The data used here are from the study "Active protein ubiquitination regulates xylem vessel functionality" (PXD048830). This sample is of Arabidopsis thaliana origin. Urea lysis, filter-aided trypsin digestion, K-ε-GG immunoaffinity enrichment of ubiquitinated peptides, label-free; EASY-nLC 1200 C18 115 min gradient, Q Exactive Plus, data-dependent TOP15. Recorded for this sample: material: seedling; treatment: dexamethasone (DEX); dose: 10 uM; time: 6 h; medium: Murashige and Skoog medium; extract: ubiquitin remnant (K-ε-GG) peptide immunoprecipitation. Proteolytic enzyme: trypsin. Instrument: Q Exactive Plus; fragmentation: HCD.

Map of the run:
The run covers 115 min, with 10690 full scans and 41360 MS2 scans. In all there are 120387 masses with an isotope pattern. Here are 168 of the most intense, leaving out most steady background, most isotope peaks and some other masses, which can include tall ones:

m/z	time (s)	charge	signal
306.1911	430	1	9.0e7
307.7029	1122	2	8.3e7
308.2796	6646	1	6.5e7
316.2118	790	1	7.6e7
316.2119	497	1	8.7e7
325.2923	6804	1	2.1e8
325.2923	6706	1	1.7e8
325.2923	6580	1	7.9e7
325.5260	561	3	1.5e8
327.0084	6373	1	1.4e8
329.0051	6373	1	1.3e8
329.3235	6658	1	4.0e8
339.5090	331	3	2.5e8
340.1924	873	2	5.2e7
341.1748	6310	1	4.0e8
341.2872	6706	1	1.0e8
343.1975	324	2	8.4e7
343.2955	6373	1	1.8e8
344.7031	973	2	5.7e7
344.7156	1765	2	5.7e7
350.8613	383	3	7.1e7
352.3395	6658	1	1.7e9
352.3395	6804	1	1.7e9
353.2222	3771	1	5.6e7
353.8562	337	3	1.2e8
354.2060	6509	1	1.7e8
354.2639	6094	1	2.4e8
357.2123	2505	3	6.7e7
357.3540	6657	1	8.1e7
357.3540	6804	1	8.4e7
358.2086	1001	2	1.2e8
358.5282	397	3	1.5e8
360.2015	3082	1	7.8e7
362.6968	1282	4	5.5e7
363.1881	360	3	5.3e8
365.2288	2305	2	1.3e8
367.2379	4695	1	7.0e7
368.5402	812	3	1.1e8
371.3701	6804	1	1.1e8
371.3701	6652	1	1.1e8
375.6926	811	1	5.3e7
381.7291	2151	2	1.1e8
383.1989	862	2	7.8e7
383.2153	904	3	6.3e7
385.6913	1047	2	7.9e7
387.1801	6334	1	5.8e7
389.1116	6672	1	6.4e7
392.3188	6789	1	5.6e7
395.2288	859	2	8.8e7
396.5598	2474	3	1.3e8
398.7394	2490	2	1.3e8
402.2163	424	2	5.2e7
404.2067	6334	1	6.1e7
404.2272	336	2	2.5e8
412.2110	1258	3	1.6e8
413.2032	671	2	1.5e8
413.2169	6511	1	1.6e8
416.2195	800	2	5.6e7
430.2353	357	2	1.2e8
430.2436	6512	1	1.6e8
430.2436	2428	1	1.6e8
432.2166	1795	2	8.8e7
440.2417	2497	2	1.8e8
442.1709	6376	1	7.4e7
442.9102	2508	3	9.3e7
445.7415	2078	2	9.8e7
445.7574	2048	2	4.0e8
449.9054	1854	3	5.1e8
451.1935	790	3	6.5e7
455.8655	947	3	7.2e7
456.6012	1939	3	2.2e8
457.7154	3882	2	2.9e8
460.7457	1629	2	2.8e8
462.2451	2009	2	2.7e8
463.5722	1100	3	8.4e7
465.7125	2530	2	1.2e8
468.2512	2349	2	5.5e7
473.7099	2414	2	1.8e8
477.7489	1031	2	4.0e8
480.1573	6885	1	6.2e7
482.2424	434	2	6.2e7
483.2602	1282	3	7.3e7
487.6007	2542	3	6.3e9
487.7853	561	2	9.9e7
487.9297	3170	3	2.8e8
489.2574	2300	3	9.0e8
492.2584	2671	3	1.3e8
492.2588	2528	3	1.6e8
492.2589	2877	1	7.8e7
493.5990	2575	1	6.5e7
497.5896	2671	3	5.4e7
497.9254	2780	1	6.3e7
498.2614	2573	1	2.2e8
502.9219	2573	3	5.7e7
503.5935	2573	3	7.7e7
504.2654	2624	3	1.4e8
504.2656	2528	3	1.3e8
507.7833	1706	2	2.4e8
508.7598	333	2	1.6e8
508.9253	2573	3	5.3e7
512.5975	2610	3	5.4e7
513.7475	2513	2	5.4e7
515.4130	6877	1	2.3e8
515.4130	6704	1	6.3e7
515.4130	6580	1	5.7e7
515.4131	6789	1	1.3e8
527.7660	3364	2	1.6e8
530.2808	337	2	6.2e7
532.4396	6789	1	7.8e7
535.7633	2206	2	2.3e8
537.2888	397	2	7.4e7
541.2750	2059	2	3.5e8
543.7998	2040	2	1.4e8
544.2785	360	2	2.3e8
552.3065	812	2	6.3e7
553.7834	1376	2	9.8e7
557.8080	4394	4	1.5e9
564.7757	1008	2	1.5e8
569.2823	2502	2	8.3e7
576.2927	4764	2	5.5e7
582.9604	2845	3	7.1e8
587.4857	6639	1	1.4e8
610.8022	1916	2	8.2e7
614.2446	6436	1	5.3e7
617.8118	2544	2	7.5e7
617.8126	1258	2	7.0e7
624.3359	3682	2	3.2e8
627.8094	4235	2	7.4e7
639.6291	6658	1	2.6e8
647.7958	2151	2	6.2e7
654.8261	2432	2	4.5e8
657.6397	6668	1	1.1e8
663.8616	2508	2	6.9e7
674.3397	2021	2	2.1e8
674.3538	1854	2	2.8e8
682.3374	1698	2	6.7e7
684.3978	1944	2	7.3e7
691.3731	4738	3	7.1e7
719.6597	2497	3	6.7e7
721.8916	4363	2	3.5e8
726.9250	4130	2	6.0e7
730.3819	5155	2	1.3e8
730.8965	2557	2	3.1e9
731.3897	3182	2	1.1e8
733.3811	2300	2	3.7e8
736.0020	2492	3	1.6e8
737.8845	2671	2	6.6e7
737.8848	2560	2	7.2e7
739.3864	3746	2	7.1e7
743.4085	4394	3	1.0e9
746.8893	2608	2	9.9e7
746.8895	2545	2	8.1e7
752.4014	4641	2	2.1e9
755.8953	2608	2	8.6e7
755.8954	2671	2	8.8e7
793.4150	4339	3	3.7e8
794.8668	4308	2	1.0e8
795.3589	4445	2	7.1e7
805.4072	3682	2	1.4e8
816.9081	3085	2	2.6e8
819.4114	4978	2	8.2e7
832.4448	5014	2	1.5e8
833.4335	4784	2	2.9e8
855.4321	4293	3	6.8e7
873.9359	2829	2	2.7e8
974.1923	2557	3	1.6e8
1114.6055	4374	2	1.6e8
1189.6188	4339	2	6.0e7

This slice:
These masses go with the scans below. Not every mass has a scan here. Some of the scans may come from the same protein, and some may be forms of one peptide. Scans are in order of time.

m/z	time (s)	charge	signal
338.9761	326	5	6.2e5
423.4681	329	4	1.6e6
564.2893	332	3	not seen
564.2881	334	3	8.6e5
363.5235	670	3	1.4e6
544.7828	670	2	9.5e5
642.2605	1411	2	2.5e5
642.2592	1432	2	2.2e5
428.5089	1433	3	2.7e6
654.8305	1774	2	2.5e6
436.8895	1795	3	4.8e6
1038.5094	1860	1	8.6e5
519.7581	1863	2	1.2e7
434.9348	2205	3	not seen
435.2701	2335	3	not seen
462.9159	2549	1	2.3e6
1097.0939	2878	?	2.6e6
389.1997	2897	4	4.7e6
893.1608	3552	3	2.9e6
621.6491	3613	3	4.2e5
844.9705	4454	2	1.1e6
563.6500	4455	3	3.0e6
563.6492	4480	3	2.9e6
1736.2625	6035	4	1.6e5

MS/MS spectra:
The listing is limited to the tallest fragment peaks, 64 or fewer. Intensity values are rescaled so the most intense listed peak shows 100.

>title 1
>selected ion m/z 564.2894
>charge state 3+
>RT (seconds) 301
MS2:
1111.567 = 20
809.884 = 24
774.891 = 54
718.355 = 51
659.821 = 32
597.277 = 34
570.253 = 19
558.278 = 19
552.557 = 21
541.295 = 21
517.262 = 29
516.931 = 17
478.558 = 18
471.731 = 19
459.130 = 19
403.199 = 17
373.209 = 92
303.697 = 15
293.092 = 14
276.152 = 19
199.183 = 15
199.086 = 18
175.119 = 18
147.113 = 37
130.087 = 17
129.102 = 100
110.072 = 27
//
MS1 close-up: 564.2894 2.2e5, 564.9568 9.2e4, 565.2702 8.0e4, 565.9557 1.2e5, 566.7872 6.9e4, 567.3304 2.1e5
Suggested sequence: AAIK(gg)NHPDKGGDPEK (98%)
Marked peaks: immonium H (110.072) | y1-H2O+ (129.102) | y1-NH3+ (130.087) | y1+ (147.113) | y2+ (276.152) | y3+ (373.209) | y9++ (471.731) | y13+++ (516.931) | y13+++ M+1 (517.262) | p-H2O+++ (558.278) | internal PDKGGD (570.253) | y11++ (597.277) | b12++ (659.821) | y12++ (718.355) | y13++ (774.891)

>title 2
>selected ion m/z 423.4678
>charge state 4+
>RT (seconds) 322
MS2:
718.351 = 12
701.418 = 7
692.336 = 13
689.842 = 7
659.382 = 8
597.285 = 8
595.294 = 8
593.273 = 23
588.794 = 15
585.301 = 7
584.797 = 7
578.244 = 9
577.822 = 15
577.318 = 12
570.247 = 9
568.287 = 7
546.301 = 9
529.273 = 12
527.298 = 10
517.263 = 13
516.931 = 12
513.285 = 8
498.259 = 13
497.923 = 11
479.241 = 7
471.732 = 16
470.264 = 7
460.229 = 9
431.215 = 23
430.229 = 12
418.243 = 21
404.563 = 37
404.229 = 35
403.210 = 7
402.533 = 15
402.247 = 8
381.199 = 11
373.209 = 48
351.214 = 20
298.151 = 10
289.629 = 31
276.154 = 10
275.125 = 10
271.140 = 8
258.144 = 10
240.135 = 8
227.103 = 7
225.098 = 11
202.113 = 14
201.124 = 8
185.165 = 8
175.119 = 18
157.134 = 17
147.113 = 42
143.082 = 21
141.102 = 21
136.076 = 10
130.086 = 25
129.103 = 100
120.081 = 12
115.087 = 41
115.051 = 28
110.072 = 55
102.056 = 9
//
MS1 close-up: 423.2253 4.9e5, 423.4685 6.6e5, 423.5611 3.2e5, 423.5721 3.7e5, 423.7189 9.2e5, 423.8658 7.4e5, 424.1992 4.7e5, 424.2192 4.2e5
The same neutral mass as scan 1, in a different charge state and at about the same time. Shared peaks include scan 1's y1+, y2+, y3+, y9++, y11++, y12++ and y13+++.
Suggested sequence: AAIK(gg)NHPDKGGDPEK (95%)
Marked peaks: immonium E (102.056) | immonium H (110.072) | a2+ (115.087) | y1-H2O+ (129.103) | y1-NH3+ (130.086) | b2+ (143.082) | y1+ (147.113) | y2-H2O+ (258.144) | y2+ (276.154) | y3+ (373.209) | y9++ (471.732) | y12+++ (479.241) | y13+++ (516.931) | y13+++ M+1 (517.263) | y11++ (597.285) | y12++ (718.351)

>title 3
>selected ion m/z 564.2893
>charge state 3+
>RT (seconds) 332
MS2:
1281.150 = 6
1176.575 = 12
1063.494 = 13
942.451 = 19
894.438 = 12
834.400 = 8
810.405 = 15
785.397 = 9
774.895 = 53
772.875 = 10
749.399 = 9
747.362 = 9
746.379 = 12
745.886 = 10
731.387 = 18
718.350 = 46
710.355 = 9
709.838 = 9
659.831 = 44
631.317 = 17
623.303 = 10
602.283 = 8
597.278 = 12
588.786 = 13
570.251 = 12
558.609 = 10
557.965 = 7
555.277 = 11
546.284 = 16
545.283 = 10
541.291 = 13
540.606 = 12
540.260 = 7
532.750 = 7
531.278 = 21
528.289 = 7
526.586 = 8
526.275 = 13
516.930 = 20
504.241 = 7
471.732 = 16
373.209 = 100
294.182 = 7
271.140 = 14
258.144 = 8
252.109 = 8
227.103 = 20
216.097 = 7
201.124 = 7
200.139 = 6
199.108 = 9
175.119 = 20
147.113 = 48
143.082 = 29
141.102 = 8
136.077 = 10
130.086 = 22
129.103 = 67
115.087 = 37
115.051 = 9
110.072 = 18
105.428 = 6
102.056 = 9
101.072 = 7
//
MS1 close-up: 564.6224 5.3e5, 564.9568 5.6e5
The same precursor as scan 1. The peaks in common include scan 1's b12++, y1+, y3+, y9++, y11++, y12++, y13++ and y13+++.
Suggested sequence: AAIK(gg)NHPDKGGDPEK (99%)
Marked peaks: immonium E (102.056) | immonium H (110.072) | internal GG (115.051) | a2+ (115.087) | y1-H2O+ (129.103) | y1-NH3+ (130.086) | b2+ (143.082) | y1+ (147.113) | internal PE-CO (199.108) | internal PE (227.103) | internal NH (252.109) | y2-H2O+ (258.144) | y3+ (373.209) | y9++ (471.732) | y13+++ (516.930) | y10++ (540.260) | y14+++ (540.606) | p-NH3+++ (558.609) | internal PDKGGD (570.251) | y11++ (597.278) | y6+ (602.283) | b12++ (659.831) | y12-NH3++ (709.838) | y12++ (718.350) | b6-H2O+ (731.387) | b6+ (749.399) | b14++ (772.875) | y13++ (774.895) | y14++ (810.405) | y9+ (942.451)

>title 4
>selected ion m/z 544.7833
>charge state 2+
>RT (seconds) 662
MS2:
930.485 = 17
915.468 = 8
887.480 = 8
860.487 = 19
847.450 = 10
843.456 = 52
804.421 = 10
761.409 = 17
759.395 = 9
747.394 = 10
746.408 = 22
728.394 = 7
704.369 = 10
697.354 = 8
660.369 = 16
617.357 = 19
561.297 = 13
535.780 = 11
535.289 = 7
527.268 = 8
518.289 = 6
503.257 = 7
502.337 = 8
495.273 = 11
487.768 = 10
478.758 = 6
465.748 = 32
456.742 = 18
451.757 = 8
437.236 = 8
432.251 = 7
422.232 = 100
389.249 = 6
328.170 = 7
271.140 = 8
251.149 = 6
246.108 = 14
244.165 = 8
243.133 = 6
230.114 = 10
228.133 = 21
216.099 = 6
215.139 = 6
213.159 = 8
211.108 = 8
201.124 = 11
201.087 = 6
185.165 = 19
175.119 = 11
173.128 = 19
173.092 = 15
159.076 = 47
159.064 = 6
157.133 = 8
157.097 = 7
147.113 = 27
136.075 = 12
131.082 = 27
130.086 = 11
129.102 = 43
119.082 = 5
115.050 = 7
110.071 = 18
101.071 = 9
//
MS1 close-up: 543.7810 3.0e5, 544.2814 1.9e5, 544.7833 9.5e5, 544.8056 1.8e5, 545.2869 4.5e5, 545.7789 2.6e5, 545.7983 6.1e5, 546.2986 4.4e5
Suggested sequence: SASPEDLK(gg)K (99%)
Marked peaks: y1-H2O+ (129.102) | y1-NH3+ (130.086) | a2+ (131.082) | y1+ (147.113) | b2+ (159.076) | b3+ (246.108) | y2+ (389.249) | y6++ (422.232) | y7-H2O++ (456.742) | y7++ (465.748) | y3+ (502.337) | p-H2O++ (535.780) | y4+ (617.357) | internal PEDLK(gg) (697.354) | y5-H2O+ (728.394) | y5+ (746.408) | y6+ (843.456) | y7+ (930.485)

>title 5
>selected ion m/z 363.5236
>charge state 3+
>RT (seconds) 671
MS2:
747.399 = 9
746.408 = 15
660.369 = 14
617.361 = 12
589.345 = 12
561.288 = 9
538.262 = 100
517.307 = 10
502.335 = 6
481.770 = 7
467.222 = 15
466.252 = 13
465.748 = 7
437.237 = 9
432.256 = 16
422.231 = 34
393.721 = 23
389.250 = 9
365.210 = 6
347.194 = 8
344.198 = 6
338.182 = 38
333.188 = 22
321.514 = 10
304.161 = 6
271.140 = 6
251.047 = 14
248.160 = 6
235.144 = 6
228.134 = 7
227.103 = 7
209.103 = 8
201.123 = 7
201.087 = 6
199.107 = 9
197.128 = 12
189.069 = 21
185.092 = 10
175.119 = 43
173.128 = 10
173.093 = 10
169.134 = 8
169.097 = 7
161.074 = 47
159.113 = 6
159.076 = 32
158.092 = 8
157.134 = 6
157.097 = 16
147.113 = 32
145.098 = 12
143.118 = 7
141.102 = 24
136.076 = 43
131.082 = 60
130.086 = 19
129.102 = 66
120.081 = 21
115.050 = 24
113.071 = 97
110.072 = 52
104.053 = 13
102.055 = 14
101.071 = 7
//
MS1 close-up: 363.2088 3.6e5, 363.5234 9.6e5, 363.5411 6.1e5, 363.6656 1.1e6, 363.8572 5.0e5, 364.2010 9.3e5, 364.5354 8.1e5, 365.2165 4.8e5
Same neutral mass as scan 4, in a different charge state and at about the same time. Shared peaks include that scan's b2+, y1+, y2+, y3+, y4+, y5+, y6++ and y7++.
Suggested sequence: SASPEDLK(gg)K (99%)
Marked peaks: immonium E (102.055) | y1-H2O+ (129.102) | y1-NH3+ (130.086) | a2+ (131.082) | y1+ (147.113) | b2+ (159.076) | y2+ (389.250) | y6++ (422.231) | y7++ (465.748) | y3+ (502.335) | y4+ (617.361) | y5+ (746.408)

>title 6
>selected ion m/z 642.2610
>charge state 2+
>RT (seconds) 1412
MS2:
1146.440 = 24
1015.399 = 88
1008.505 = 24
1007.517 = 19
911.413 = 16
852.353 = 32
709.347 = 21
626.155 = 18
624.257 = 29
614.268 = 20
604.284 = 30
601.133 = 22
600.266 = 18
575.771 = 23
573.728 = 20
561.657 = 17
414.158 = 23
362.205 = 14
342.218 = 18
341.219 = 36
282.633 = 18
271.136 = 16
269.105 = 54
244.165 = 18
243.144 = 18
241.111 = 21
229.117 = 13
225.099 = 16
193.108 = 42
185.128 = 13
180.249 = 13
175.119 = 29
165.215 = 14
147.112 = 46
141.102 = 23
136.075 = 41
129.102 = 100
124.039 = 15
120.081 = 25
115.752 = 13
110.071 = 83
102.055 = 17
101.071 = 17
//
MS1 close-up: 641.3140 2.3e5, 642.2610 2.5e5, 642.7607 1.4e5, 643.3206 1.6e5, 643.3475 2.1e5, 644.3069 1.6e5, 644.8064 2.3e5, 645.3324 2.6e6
Suggested sequence: HMYHDMYMR (98%)
Marked peaks: immonium H (110.071) | immonium Y (136.075) | y1+ (175.119) | a2+ (241.111) | b2+ (269.105) | b3-H2O+ (414.158) | y8++ (573.728) | y4+ (600.266) | y6+ (852.353) | y7+ (1015.399) | y8+ (1146.440)

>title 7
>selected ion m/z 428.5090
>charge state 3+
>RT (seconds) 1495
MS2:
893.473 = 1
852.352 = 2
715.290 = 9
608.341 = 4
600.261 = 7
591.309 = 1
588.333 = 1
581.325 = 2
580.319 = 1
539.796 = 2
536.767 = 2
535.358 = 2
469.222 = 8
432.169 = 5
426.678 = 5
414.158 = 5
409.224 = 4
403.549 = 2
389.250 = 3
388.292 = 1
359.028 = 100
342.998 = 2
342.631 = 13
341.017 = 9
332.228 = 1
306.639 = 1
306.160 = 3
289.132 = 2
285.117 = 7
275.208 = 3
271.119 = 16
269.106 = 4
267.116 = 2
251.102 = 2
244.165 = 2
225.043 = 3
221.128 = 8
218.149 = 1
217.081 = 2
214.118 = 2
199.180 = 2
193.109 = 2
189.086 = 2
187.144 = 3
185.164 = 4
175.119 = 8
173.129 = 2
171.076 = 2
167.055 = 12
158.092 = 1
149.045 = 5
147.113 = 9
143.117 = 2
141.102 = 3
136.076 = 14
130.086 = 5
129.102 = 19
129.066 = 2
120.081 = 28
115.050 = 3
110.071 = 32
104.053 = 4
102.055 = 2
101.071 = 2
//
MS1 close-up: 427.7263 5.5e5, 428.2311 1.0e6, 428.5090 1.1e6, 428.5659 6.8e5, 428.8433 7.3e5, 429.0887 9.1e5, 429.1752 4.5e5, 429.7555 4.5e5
Same neutral mass as scan 6, in a different charge state. Shared peaks include scan 6's b2+, y1+, y4+ and y6+.
Suggested sequence: HMYHDMYMR (99%)
Marked peaks: immonium M (104.053) | immonium H (110.071) | immonium Y (136.076) | y1-NH3+ (158.092) | y1+ (175.119) | b2+ (269.106) | b4++ (285.117) | y2-NH3+ (289.132) | y2+ (306.160) | b5++ (342.631) | b3-H2O+ (414.158) | y6++ (426.678) | b3+ (432.169) | y3+ (469.222) | y4+ (600.261) | y5+ (715.290) | y6+ (852.352)

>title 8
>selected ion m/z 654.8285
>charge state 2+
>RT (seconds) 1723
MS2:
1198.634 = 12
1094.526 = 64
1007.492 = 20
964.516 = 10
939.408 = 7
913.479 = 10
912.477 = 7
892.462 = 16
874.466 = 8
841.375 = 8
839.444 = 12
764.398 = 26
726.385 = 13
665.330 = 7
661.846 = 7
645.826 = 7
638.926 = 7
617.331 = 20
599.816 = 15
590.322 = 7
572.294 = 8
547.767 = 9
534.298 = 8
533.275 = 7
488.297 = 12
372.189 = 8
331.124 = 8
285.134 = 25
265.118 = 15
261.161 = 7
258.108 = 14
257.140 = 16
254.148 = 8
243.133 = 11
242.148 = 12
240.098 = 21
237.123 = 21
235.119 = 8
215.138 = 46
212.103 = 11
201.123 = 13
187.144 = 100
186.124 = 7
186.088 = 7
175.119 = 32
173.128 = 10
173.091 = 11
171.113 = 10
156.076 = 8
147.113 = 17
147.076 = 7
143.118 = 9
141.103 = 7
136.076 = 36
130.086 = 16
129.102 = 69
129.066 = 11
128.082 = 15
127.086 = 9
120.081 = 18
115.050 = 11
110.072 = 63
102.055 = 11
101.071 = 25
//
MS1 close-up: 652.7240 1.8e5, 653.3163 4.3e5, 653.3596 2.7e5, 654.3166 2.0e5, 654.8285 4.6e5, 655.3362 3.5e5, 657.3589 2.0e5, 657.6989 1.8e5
Suggested sequence: TLSDQFEAK(gg)R (99%)
Marked peaks: immonium Q (101.071) | immonium E (102.055) | immonium F (120.081) | y1+ (175.119) | a2+ (187.144) | b2+ (215.138) | internal SDQ (331.124) | y3+ (488.297) | y8++ (547.767) | y4+ (617.331) | p-H2O++ (645.826) | y5+ (764.398) | y6-H2O+ (874.466) | y6+ (892.462) | y7+ (1007.492) | y8+ (1094.526)

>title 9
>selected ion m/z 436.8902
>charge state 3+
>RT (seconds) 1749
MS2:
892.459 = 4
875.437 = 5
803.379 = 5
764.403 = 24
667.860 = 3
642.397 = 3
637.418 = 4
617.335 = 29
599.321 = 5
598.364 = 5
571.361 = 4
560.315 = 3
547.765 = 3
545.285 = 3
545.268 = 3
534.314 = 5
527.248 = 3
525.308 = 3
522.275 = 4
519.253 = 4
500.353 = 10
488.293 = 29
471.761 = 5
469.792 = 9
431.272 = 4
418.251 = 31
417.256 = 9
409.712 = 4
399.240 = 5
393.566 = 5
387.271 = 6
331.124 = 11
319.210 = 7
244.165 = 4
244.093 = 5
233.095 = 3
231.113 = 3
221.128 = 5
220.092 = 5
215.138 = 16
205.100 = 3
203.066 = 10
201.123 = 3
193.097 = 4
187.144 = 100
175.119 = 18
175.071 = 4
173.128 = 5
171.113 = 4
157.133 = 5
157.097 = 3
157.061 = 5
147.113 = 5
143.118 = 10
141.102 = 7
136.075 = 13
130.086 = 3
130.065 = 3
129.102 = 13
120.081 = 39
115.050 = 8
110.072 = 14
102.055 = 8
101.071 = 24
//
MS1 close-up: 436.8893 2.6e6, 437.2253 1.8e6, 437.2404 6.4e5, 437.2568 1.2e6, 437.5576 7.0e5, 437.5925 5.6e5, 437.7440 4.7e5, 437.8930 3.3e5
The same neutral mass as scan 8, at another charge and at about the same time. Shared peaks include scan 8's b2+, y1+, y3+, y4+, y5+, y6+ and y8++.
Suggested sequence: TLSDQFEAK(gg)R (99%)
Marked peaks: immonium Q (101.071) | immonium E (102.055) | immonium F (120.081) | internal LS-CO (173.128) | internal SD-CO (175.071) | y1+ (175.119) | a2+ (187.144) | internal LS (201.123) | internal SD (203.066) | b2+ (215.138) | internal DQ (244.093) | internal SDQ (331.124) | y2+ (417.256) | y3+ (488.293) | b5-H2O+ (527.248) | y8++ (547.765) | y4-H2O+ (599.321) | y4+ (617.335) | y5+ (764.403) | y6-NH3+ (875.437) | y6+ (892.459)

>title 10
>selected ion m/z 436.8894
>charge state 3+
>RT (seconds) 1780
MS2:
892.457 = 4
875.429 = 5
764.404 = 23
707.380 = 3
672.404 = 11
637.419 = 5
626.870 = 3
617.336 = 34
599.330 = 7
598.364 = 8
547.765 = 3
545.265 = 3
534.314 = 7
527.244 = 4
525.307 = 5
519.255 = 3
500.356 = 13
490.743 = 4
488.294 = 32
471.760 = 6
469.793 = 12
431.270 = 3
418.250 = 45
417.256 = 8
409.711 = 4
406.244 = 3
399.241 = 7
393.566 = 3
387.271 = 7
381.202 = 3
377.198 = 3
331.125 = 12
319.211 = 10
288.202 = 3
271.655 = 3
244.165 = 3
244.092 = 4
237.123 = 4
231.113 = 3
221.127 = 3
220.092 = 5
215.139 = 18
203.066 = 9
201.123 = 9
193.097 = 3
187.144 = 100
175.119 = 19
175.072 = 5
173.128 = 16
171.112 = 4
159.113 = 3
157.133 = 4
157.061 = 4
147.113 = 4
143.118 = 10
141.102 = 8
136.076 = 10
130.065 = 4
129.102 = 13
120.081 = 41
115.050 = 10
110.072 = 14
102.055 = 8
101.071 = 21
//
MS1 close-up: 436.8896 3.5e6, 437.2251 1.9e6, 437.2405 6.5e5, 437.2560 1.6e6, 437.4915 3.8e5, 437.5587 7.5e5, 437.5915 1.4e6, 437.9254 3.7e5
The same precursor as scan 9. Shared peaks include scan 9's b2+, y1+, y2+, y3+, y4+, y5+, y6+ and y8++.
Suggested sequence: TLSDQFEAK(gg)R (99%)
Marked peaks: immonium Q (101.071) | immonium E (102.055) | immonium F (120.081) | internal LS-CO (173.128) | internal SD-CO (175.072) | y1+ (175.119) | a2+ (187.144) | internal LS (201.123) | internal SD (203.066) | b2+ (215.139) | internal DQ (244.092) | internal SDQ (331.125) | y2+ (417.256) | y3+ (488.294) | b5-H2O+ (527.244) | y8++ (547.765) | y4-H2O+ (599.330) | y4+ (617.336) | y5+ (764.404) | y6-NH3+ (875.429) | y6+ (892.457)

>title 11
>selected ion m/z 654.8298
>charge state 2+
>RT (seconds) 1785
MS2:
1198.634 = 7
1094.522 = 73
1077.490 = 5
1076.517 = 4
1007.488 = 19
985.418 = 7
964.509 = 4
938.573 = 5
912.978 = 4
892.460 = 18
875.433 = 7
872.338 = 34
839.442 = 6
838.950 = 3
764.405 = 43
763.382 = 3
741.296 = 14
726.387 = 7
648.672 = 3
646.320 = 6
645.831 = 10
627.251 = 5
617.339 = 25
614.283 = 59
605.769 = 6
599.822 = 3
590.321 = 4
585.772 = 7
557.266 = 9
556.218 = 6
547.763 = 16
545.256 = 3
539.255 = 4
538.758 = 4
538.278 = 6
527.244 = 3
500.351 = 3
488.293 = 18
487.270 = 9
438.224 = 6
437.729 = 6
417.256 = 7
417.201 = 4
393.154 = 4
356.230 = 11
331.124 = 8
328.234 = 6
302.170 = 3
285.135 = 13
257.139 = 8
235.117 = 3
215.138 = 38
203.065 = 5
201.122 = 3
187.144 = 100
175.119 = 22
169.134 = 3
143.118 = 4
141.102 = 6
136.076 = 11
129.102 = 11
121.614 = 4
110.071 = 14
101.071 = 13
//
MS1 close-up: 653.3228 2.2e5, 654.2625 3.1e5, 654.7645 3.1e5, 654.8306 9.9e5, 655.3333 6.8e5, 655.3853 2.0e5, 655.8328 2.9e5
Same neutral mass as scan 10, at another charge and at about the same time. Shared peaks include that scan's b2+, y1+, y2+, y3+, y4+, y5+, y6+ and y8++.
Suggested sequence: TLSDQFEAK(gg)R (99%)
Marked peaks: immonium Q (101.071) | y1+ (175.119) | a2+ (187.144) | internal LS (201.122) | internal SD (203.065) | b2+ (215.138) | b3+ (302.170) | internal SDQ (331.124) | b4+ (417.201) | y2+ (417.256) | y6-H2O++ (437.729) | y6-NH3++ (438.224) | y3+ (488.293) | b5-H2O+ (527.244) | y8-H2O++ (538.758) | y8-NH3++ (539.255) | b5+ (545.256) | y8++ (547.763) | y4+ (617.339) | p-H2O++ (645.831) | p-NH3++ (646.320) | y5+ (764.405) | y6-NH3+ (875.433) | y6+ (892.460) | y7+ (1007.488) | y8-H2O+ (1076.517) | y8-NH3+ (1077.490) | y8+ (1094.522)

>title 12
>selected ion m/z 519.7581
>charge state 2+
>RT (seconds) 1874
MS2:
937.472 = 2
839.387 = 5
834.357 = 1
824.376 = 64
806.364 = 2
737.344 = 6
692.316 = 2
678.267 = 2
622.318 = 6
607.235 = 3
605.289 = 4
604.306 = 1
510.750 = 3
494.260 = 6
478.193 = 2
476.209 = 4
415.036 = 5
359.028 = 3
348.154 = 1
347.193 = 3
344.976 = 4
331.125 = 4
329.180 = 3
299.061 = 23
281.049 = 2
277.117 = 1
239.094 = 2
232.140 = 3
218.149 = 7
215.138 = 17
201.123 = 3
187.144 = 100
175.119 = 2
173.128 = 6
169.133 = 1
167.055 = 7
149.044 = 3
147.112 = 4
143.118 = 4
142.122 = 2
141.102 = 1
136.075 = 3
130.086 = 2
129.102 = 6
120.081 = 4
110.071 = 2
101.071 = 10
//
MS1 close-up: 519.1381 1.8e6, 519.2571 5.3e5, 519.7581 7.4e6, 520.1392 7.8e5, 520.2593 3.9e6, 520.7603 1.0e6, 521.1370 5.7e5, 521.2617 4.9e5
Against scan 8, this peptide measures about 270.14 Da lighter. Recurring here: that scan's b2+. Moved by the same mass: scan 8's y3+ to 218.149 (y2+ here), y4+ to 347.193 (y3+ here), y5+ to 494.260 (y4+ here), y6+ to 622.318 (y5+ here), y7+ to 737.344 (y6+ here).
Suggested sequence: TLSDQFEAK (99%)
Marked peaks: immonium Q (101.071) | immonium F (120.081) | y1-H2O+ (129.102) | y1-NH3+ (130.086) | y1+ (147.112) | a2+ (187.144) | y2-NH3+ (201.123) | b2+ (215.138) | y2+ (218.149) | internal FE (277.117) | y3-H2O+ (329.180) | internal SDQ (331.125) | y3+ (347.193) | internal FEA (348.154) | internal QFEA (476.209) | internal SDQF (478.193) | y4+ (494.260) | p-H2O++ (510.750) | y5-H2O+ (604.306) | y5-NH3+ (605.289) | y5+ (622.318) | b6+ (692.316) | y6+ (737.344) | y7-H2O+ (806.364) | y7+ (824.376)

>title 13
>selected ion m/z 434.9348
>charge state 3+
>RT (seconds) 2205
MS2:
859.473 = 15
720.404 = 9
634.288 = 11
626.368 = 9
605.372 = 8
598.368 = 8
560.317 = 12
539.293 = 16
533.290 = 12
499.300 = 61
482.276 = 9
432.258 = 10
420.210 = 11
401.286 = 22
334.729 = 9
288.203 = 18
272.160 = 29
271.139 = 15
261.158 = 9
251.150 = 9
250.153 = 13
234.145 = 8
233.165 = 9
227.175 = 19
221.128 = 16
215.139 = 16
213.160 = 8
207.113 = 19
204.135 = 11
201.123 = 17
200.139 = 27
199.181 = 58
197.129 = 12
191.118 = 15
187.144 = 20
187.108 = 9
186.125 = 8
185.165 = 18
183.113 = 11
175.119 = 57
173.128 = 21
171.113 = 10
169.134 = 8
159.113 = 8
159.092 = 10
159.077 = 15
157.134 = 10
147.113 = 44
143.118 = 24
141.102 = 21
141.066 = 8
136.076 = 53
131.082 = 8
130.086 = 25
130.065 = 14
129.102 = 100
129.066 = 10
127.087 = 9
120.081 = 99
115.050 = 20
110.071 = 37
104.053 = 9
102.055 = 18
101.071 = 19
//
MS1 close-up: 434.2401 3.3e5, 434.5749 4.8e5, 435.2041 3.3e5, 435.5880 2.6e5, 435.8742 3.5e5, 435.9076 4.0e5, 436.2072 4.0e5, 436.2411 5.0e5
Suggested sequence: KLVK(gg)DGFIIR (95%); else K(gg)LVKDGFIIR (5%)
Marked peaks (best match): immonium F (120.081) | y1+ (175.119) | y2+ (288.203) | y3+ (401.286) | b8-H2O++ (499.300) | y5+ (605.372) | y6+ (720.404)

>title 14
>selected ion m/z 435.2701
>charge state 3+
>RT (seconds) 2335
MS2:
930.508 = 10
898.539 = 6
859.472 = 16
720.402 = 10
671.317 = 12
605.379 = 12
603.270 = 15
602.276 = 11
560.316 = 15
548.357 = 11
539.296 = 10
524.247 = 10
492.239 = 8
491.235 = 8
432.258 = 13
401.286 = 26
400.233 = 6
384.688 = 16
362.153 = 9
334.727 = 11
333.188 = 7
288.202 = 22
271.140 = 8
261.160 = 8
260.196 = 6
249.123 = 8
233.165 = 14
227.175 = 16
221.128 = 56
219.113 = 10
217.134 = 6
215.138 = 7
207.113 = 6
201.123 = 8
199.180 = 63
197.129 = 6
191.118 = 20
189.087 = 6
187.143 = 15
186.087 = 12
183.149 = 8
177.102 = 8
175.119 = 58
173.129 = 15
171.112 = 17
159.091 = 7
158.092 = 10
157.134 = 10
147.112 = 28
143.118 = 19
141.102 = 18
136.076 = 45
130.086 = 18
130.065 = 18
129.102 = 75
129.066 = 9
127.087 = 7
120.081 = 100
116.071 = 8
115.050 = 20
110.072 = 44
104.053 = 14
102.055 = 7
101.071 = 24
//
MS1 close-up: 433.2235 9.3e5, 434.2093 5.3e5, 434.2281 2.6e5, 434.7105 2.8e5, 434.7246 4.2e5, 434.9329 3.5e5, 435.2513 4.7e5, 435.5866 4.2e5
Suggested sequence: KLVK(gg)DGFIIR at M+1 (90%)
Marked peaks: immonium F (120.081) | y1-NH3+ (158.092) | y1+ (175.119) | y2+ (288.202) | y3+ (401.286) | y4+ (548.357) | y5+ (605.379) | y6+ (720.402)

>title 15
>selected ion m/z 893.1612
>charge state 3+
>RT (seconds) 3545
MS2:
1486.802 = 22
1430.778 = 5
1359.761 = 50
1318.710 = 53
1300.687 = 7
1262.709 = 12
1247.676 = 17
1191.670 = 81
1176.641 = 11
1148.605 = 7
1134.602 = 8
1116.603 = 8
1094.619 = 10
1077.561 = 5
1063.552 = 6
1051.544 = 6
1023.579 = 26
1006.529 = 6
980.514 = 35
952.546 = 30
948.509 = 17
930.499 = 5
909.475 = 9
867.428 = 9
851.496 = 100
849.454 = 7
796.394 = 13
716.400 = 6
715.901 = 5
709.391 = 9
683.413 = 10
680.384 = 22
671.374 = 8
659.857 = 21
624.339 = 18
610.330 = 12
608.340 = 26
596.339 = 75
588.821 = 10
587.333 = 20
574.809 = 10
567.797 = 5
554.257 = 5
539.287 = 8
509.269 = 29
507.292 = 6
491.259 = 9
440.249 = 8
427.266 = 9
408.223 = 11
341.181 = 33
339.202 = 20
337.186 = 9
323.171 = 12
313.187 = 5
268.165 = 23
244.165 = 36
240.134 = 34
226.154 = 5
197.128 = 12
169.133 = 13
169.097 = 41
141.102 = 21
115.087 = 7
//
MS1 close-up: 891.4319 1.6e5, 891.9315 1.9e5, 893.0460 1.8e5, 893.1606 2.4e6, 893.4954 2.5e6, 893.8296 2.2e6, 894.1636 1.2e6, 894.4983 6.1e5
Suggested sequence: LAK(gg)GPGGDVAPVAAPAPAATPAPTAAVPK (99%)
Marked peaks: internal AP-CO (141.102) | internal AP (169.097) | internal PV-CO (169.133) | internal PV (197.128) | y2-H2O+ (226.154) | internal AAP (240.134) | y2+ (244.165) | internal VAP (268.165) | internal APAP (337.186) | internal APVA (339.202) | internal PAAT (341.181) | internal PAPAA (408.223) | b3+ (427.266) | internal PTAAV (440.249) | internal PVAAPA (507.292) | internal PAPAAT (509.269) | b11++ (539.287) | y13-H2O++ (587.333) | b12++ (588.821) | y13++ (596.339) | b13++ (624.339) | b14++ (659.857) | y15-H2O++ (671.374) | y15++ (680.384) | y7+ (683.413) | y16++ (715.901) | y16++ M+1 (716.400) | y9+ (851.496) | b9+ (909.475) | y10+ (952.546) | b10+ (980.514) | y11+ (1023.579) | b11+ (1077.561) | y12+ (1094.619) | b12+ (1176.641) | y13+ (1191.670) | b13+ (1247.676) | y14+ (1262.709) | b14-H2O+ (1300.687) | b14+ (1318.710) | y15+ (1359.761) | b16+ (1486.802)

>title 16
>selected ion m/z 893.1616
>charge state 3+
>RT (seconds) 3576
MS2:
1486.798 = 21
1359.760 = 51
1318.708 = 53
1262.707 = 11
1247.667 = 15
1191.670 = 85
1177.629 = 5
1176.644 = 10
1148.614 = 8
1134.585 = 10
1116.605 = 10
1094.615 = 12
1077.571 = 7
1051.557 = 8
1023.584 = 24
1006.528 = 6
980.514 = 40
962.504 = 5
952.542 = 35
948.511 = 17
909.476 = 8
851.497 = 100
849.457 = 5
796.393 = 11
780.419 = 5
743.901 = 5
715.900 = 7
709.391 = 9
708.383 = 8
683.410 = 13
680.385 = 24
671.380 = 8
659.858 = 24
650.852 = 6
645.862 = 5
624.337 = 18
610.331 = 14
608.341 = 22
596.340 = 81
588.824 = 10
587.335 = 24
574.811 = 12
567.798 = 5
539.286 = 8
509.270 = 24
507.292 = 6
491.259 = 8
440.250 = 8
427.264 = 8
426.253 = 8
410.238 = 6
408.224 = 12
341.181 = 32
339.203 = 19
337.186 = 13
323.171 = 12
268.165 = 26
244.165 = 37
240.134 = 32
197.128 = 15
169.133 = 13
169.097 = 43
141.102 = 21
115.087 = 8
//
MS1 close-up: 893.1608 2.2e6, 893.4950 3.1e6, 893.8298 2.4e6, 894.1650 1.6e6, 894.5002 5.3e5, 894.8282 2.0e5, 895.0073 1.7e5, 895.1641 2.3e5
The same precursor as scan 15. The peaks in common include that scan's y11+, y12+, y13+, y13++, y14+, y15+, y15++ and y16++.
Suggested sequence: LAK(gg)GPGGDVAPVAAPAPAATPAPTAAVPK (99%)
Marked peaks: internal AP-CO (141.102) | internal AP (169.097) | internal PV-CO (169.133) | internal PV (197.128) | internal AAP (240.134) | y2+ (244.165) | internal VAP (268.165) | internal APAP (337.186) | internal APVA (339.203) | internal PAAT (341.181) | internal PAPAA (408.224) | b3-NH3+ (410.238) | y9++ (426.253) | b3+ (427.264) | internal PTAAV (440.250) | internal PVAAPA (507.292) | internal PAPAAT (509.270) | b11++ (539.286) | y13-H2O++ (587.335) | b12++ (588.824) | y13++ (596.340) | b13++ (624.337) | b14-H2O++ (650.852) | b14++ (659.858) | y15-H2O++ (671.380) | y15++ (680.385) | y7+ (683.410) | b15++ (708.383) | y16++ (715.900) | b16++ (743.901) | y9+ (851.497) | b9+ (909.476) | y10+ (952.542) | b10+ (980.514) | y11+ (1023.584) | b11+ (1077.571) | y12+ (1094.615) | b12+ (1176.644) | y13+ (1191.670) | b13+ (1247.667) | y14+ (1262.707) | b14+ (1318.708) | y15+ (1359.760) | b16+ (1486.798)

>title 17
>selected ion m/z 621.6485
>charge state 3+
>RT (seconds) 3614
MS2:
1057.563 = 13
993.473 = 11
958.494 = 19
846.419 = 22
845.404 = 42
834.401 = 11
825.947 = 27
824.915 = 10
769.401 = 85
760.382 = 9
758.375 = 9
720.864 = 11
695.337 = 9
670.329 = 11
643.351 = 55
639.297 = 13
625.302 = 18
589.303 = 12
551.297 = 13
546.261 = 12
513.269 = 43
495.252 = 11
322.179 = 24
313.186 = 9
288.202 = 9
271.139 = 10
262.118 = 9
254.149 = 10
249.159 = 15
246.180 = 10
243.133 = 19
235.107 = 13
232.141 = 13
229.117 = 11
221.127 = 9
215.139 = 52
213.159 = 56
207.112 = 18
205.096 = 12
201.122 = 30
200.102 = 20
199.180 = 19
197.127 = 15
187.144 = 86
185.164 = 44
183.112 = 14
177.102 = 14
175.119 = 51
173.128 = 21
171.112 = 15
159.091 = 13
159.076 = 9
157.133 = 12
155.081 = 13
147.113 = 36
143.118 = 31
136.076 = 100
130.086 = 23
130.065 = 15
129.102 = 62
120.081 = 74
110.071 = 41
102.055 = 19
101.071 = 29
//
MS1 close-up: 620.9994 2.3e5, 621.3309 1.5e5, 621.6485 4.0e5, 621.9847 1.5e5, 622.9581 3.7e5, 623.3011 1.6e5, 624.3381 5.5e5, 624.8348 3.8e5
Suggested sequence: ELAQAYEVLSDPEK(gg)R at M+1 (99%)
Marked peaks: immonium Q (101.071) | a1+ (102.055) | immonium Y (136.076) | y1+ (175.119) | a2+ (215.139) | b2+ (243.133) | internal AQA (271.139) | internal LAQ (313.186) | y4++ (322.179) | b5-H2O+ (495.252) | b5+ (513.269) | y4+ (643.351) | y5+ (758.375) | y6+ (845.404) | y7+ (958.494) | y8+ (1057.563)

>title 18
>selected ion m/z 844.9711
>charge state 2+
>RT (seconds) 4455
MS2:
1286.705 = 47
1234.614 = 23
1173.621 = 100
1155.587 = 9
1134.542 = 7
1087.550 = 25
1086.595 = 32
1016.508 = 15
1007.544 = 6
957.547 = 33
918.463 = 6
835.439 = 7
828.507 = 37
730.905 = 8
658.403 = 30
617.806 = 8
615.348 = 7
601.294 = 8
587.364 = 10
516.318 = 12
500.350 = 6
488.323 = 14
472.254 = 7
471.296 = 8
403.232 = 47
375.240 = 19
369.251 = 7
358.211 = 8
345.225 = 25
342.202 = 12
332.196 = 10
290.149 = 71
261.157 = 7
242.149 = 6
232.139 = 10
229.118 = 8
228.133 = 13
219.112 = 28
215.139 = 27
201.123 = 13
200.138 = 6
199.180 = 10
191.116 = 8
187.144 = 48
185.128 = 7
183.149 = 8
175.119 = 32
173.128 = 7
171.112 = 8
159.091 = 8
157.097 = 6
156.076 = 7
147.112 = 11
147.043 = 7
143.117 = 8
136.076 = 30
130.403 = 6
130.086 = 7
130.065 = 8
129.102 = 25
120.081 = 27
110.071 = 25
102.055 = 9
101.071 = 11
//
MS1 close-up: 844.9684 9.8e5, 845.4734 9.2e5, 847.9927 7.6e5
Suggested sequence: AFALLSEEGIAK(gg)GIR (99%)
Marked peaks: immonium E (102.055) | immonium F (120.081) | internal GI-CO (143.117) | internal GI (171.112) | internal LS-CO (173.128) | y1+ (175.119) | internal AL (185.128) | a2+ (191.116) | internal LS (201.123) | b2+ (219.112) | internal GIA (242.149) | b3+ (290.149) | internal FAL (332.196) | y3+ (345.225) | a4+ (375.240) | b4+ (403.232) | a5+ (488.323) | b5+ (516.318) | y4+ (587.364) | y5+ (658.403) | y7+ (828.507) | b9+ (918.463) | y8+ (957.547) | y9+ (1086.595) | y10+ (1173.621) | y11+ (1286.705)

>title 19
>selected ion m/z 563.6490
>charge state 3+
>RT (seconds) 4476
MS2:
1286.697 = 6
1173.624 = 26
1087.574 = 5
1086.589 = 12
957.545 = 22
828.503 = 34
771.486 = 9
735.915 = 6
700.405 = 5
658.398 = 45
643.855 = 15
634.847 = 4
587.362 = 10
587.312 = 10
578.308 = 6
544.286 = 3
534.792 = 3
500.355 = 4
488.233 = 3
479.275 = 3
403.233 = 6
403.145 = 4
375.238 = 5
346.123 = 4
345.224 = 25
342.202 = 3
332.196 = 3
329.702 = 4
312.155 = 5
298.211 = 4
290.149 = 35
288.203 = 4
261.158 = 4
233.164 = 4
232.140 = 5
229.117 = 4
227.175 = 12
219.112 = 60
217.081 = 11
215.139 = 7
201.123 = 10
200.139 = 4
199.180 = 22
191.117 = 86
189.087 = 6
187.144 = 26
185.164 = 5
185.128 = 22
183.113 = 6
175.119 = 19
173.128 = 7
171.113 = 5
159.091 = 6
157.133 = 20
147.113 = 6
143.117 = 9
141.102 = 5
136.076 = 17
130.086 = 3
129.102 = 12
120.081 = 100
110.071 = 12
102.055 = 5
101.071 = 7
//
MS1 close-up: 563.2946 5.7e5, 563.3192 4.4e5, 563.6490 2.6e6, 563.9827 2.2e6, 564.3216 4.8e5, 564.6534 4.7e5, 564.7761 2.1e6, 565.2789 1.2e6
The same neutral mass as scan 18, in a different charge state and at about the same time. Recurring here: scan 18's y3+, y4+, y5+, y7+, y8+, y9+, y10+ and y11+.
Suggested sequence: AFALLSEEGIAK(gg)GIR (99%)
Marked peaks: immonium E (102.055) | immonium F (120.081) | internal GI-CO (143.117) | internal AL-CO (157.133) | internal GI (171.113) | internal LS-CO (173.128) | y1+ (175.119) | internal LS-H2O (183.113) | internal AL (185.128) | internal SE-CO (189.087) | a2+ (191.117) | internal LL-CO (199.180) | internal LS (201.123) | internal SE (217.081) | b2+ (219.112) | internal LL (227.175) | y2+ (288.203) | b3+ (290.149) | internal ALL (298.211) | y5++ (329.702) | internal FAL (332.196) | y3+ (345.224) | internal SEE (346.123) | a4+ (375.238) | internal SEEG (403.145) | b4+ (403.233) | y8++ (479.275) | y9-H2O++ (534.792) | y10-H2O++ (578.308) | y10++ (587.312) | y4+ (587.362) | y11-H2O++ (634.847) | y11++ (643.855) | y5+ (658.398) | y13++ (735.915) | y6+ (771.486) | y7+ (828.503) | y8+ (957.545) | y9+ (1086.589) | y10+ (1173.624) | y11+ (1286.697)

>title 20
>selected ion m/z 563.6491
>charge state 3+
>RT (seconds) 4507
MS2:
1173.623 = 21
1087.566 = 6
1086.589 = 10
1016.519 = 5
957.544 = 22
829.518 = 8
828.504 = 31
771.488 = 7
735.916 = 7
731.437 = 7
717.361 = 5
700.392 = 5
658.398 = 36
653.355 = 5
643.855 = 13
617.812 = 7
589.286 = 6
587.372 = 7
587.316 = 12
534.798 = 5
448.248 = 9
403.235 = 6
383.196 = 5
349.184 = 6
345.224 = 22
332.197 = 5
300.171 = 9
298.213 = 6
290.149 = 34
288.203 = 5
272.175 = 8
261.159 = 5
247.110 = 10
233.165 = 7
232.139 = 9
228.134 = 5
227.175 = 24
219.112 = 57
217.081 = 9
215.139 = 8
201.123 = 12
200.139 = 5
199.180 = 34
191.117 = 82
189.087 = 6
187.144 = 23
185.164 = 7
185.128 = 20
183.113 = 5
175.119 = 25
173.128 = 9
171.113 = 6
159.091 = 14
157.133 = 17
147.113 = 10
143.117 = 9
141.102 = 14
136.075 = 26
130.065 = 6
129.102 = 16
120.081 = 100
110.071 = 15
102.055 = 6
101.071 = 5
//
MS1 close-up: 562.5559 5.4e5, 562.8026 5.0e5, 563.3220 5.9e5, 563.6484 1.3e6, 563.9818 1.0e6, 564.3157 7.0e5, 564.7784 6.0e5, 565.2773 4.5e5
The same precursor as scan 19. Recurring here: scan 19's y6+, y7+, y8+, y9+, y10+, y10++, y11++ and y13++.
Suggested sequence: AFALLSEEGIAK(gg)GIR (99%)
Marked peaks: immonium E (102.055) | immonium F (120.081) | internal GI-CO (143.117) | internal AL-CO (157.133) | internal GI (171.113) | internal LS-CO (173.128) | y1+ (175.119) | internal LS-H2O (183.113) | internal AL (185.128) | internal SE-CO (189.087) | a2+ (191.117) | internal LL-CO (199.180) | internal LS (201.123) | internal SE (217.081) | b2+ (219.112) | internal LL (227.175) | y2+ (288.203) | b3+ (290.149) | internal ALL (298.213) | internal FAL (332.197) | y3+ (345.224) | b4+ (403.235) | y9-H2O++ (534.798) | y10++ (587.316) | y11++ (643.855) | y5+ (658.398) | y12++ (700.392) | y13++ (735.916) | y6+ (771.488) | y7+ (828.504) | y8+ (957.544) | y9+ (1086.589) | y10+ (1173.623)

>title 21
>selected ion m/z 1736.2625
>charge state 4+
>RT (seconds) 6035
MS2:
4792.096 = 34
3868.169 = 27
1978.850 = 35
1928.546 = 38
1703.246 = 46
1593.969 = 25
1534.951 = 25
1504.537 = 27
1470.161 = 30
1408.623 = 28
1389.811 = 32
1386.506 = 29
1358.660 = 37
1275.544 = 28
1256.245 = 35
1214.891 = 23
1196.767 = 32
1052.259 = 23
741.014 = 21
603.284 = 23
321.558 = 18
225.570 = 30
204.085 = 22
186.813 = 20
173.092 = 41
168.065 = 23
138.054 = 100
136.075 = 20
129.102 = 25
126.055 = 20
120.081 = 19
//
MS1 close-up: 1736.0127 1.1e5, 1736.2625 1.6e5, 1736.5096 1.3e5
Suggested sequence: no peptide assigned

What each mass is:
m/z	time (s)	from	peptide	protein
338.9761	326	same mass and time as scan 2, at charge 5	AAIK(gg)NHPDKGGDPEK	ATJ3 (or a close relative)
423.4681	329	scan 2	AAIK(gg)NHPDKGGDPEK	ATJ3 (or a close relative)
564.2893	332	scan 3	AAIK(gg)NHPDKGGDPEK	ATJ3 (or a close relative)
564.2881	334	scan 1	AAIK(gg)NHPDKGGDPEK	ATJ3 (or a close relative)
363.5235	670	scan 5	SASPEDLK(gg)K	ATJ3
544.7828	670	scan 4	SASPEDLK(gg)K	ATJ3
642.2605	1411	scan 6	HMYHDMYMR	RPL19A
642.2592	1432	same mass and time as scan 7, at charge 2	HMYHDMYMR	RPL19A
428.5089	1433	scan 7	HMYHDMYMR	RPL19A
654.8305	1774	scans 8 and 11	TLSDQFEAK(gg)R	RPL19A (or a close relative)
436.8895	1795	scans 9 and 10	TLSDQFEAK(gg)R	RPL19A (or a close relative)
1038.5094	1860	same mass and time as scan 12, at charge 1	TLSDQFEAK	RPL19A (or a close relative)
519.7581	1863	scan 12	TLSDQFEAK	RPL19A (or a close relative)
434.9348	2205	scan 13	KLVK(gg)DGFIIR (site uncertain)	RPL19A (or a close relative)
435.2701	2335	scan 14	KLVK(gg)DGFIIR at M+1	RPL19A (or a close relative)
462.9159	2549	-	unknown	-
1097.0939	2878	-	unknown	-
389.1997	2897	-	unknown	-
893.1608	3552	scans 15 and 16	LAK(gg)GPGGDVAPVAAPAPAATPAPTAAVPK	RPL19A
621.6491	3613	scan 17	ELAQAYEVLSDPEK(gg)R at M+1	ATJ3 (or a close relative)
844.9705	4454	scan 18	AFALLSEEGIAK(gg)GIR	ALATS
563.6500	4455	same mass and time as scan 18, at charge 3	AFALLSEEGIAK(gg)GIR	ALATS
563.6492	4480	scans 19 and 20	AFALLSEEGIAK(gg)GIR	ALATS
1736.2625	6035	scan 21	unknown	-

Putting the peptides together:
- Scans 1, 2, 3, 4, 5 and 17: 3 peptides of Chaperone protein dnaJ 3 (ATJ3, Q94AW8). These scans cover residues 24-32, 37-51 and 54-68 of its 420 residues. 2 of the peptides could also come from a close relative.
- Scans 6, 7, 8, 9, 10, 11, 12, 13, 14, 15 and 16: 5 peptides of Large ribosomal subunit protein eL19x (RPL19A, Q9SRX2). These scans cover residues 43-52, 118-126, 154-163 and 181-209 of its 214 residues. 3 of the peptides could also come from a close relative.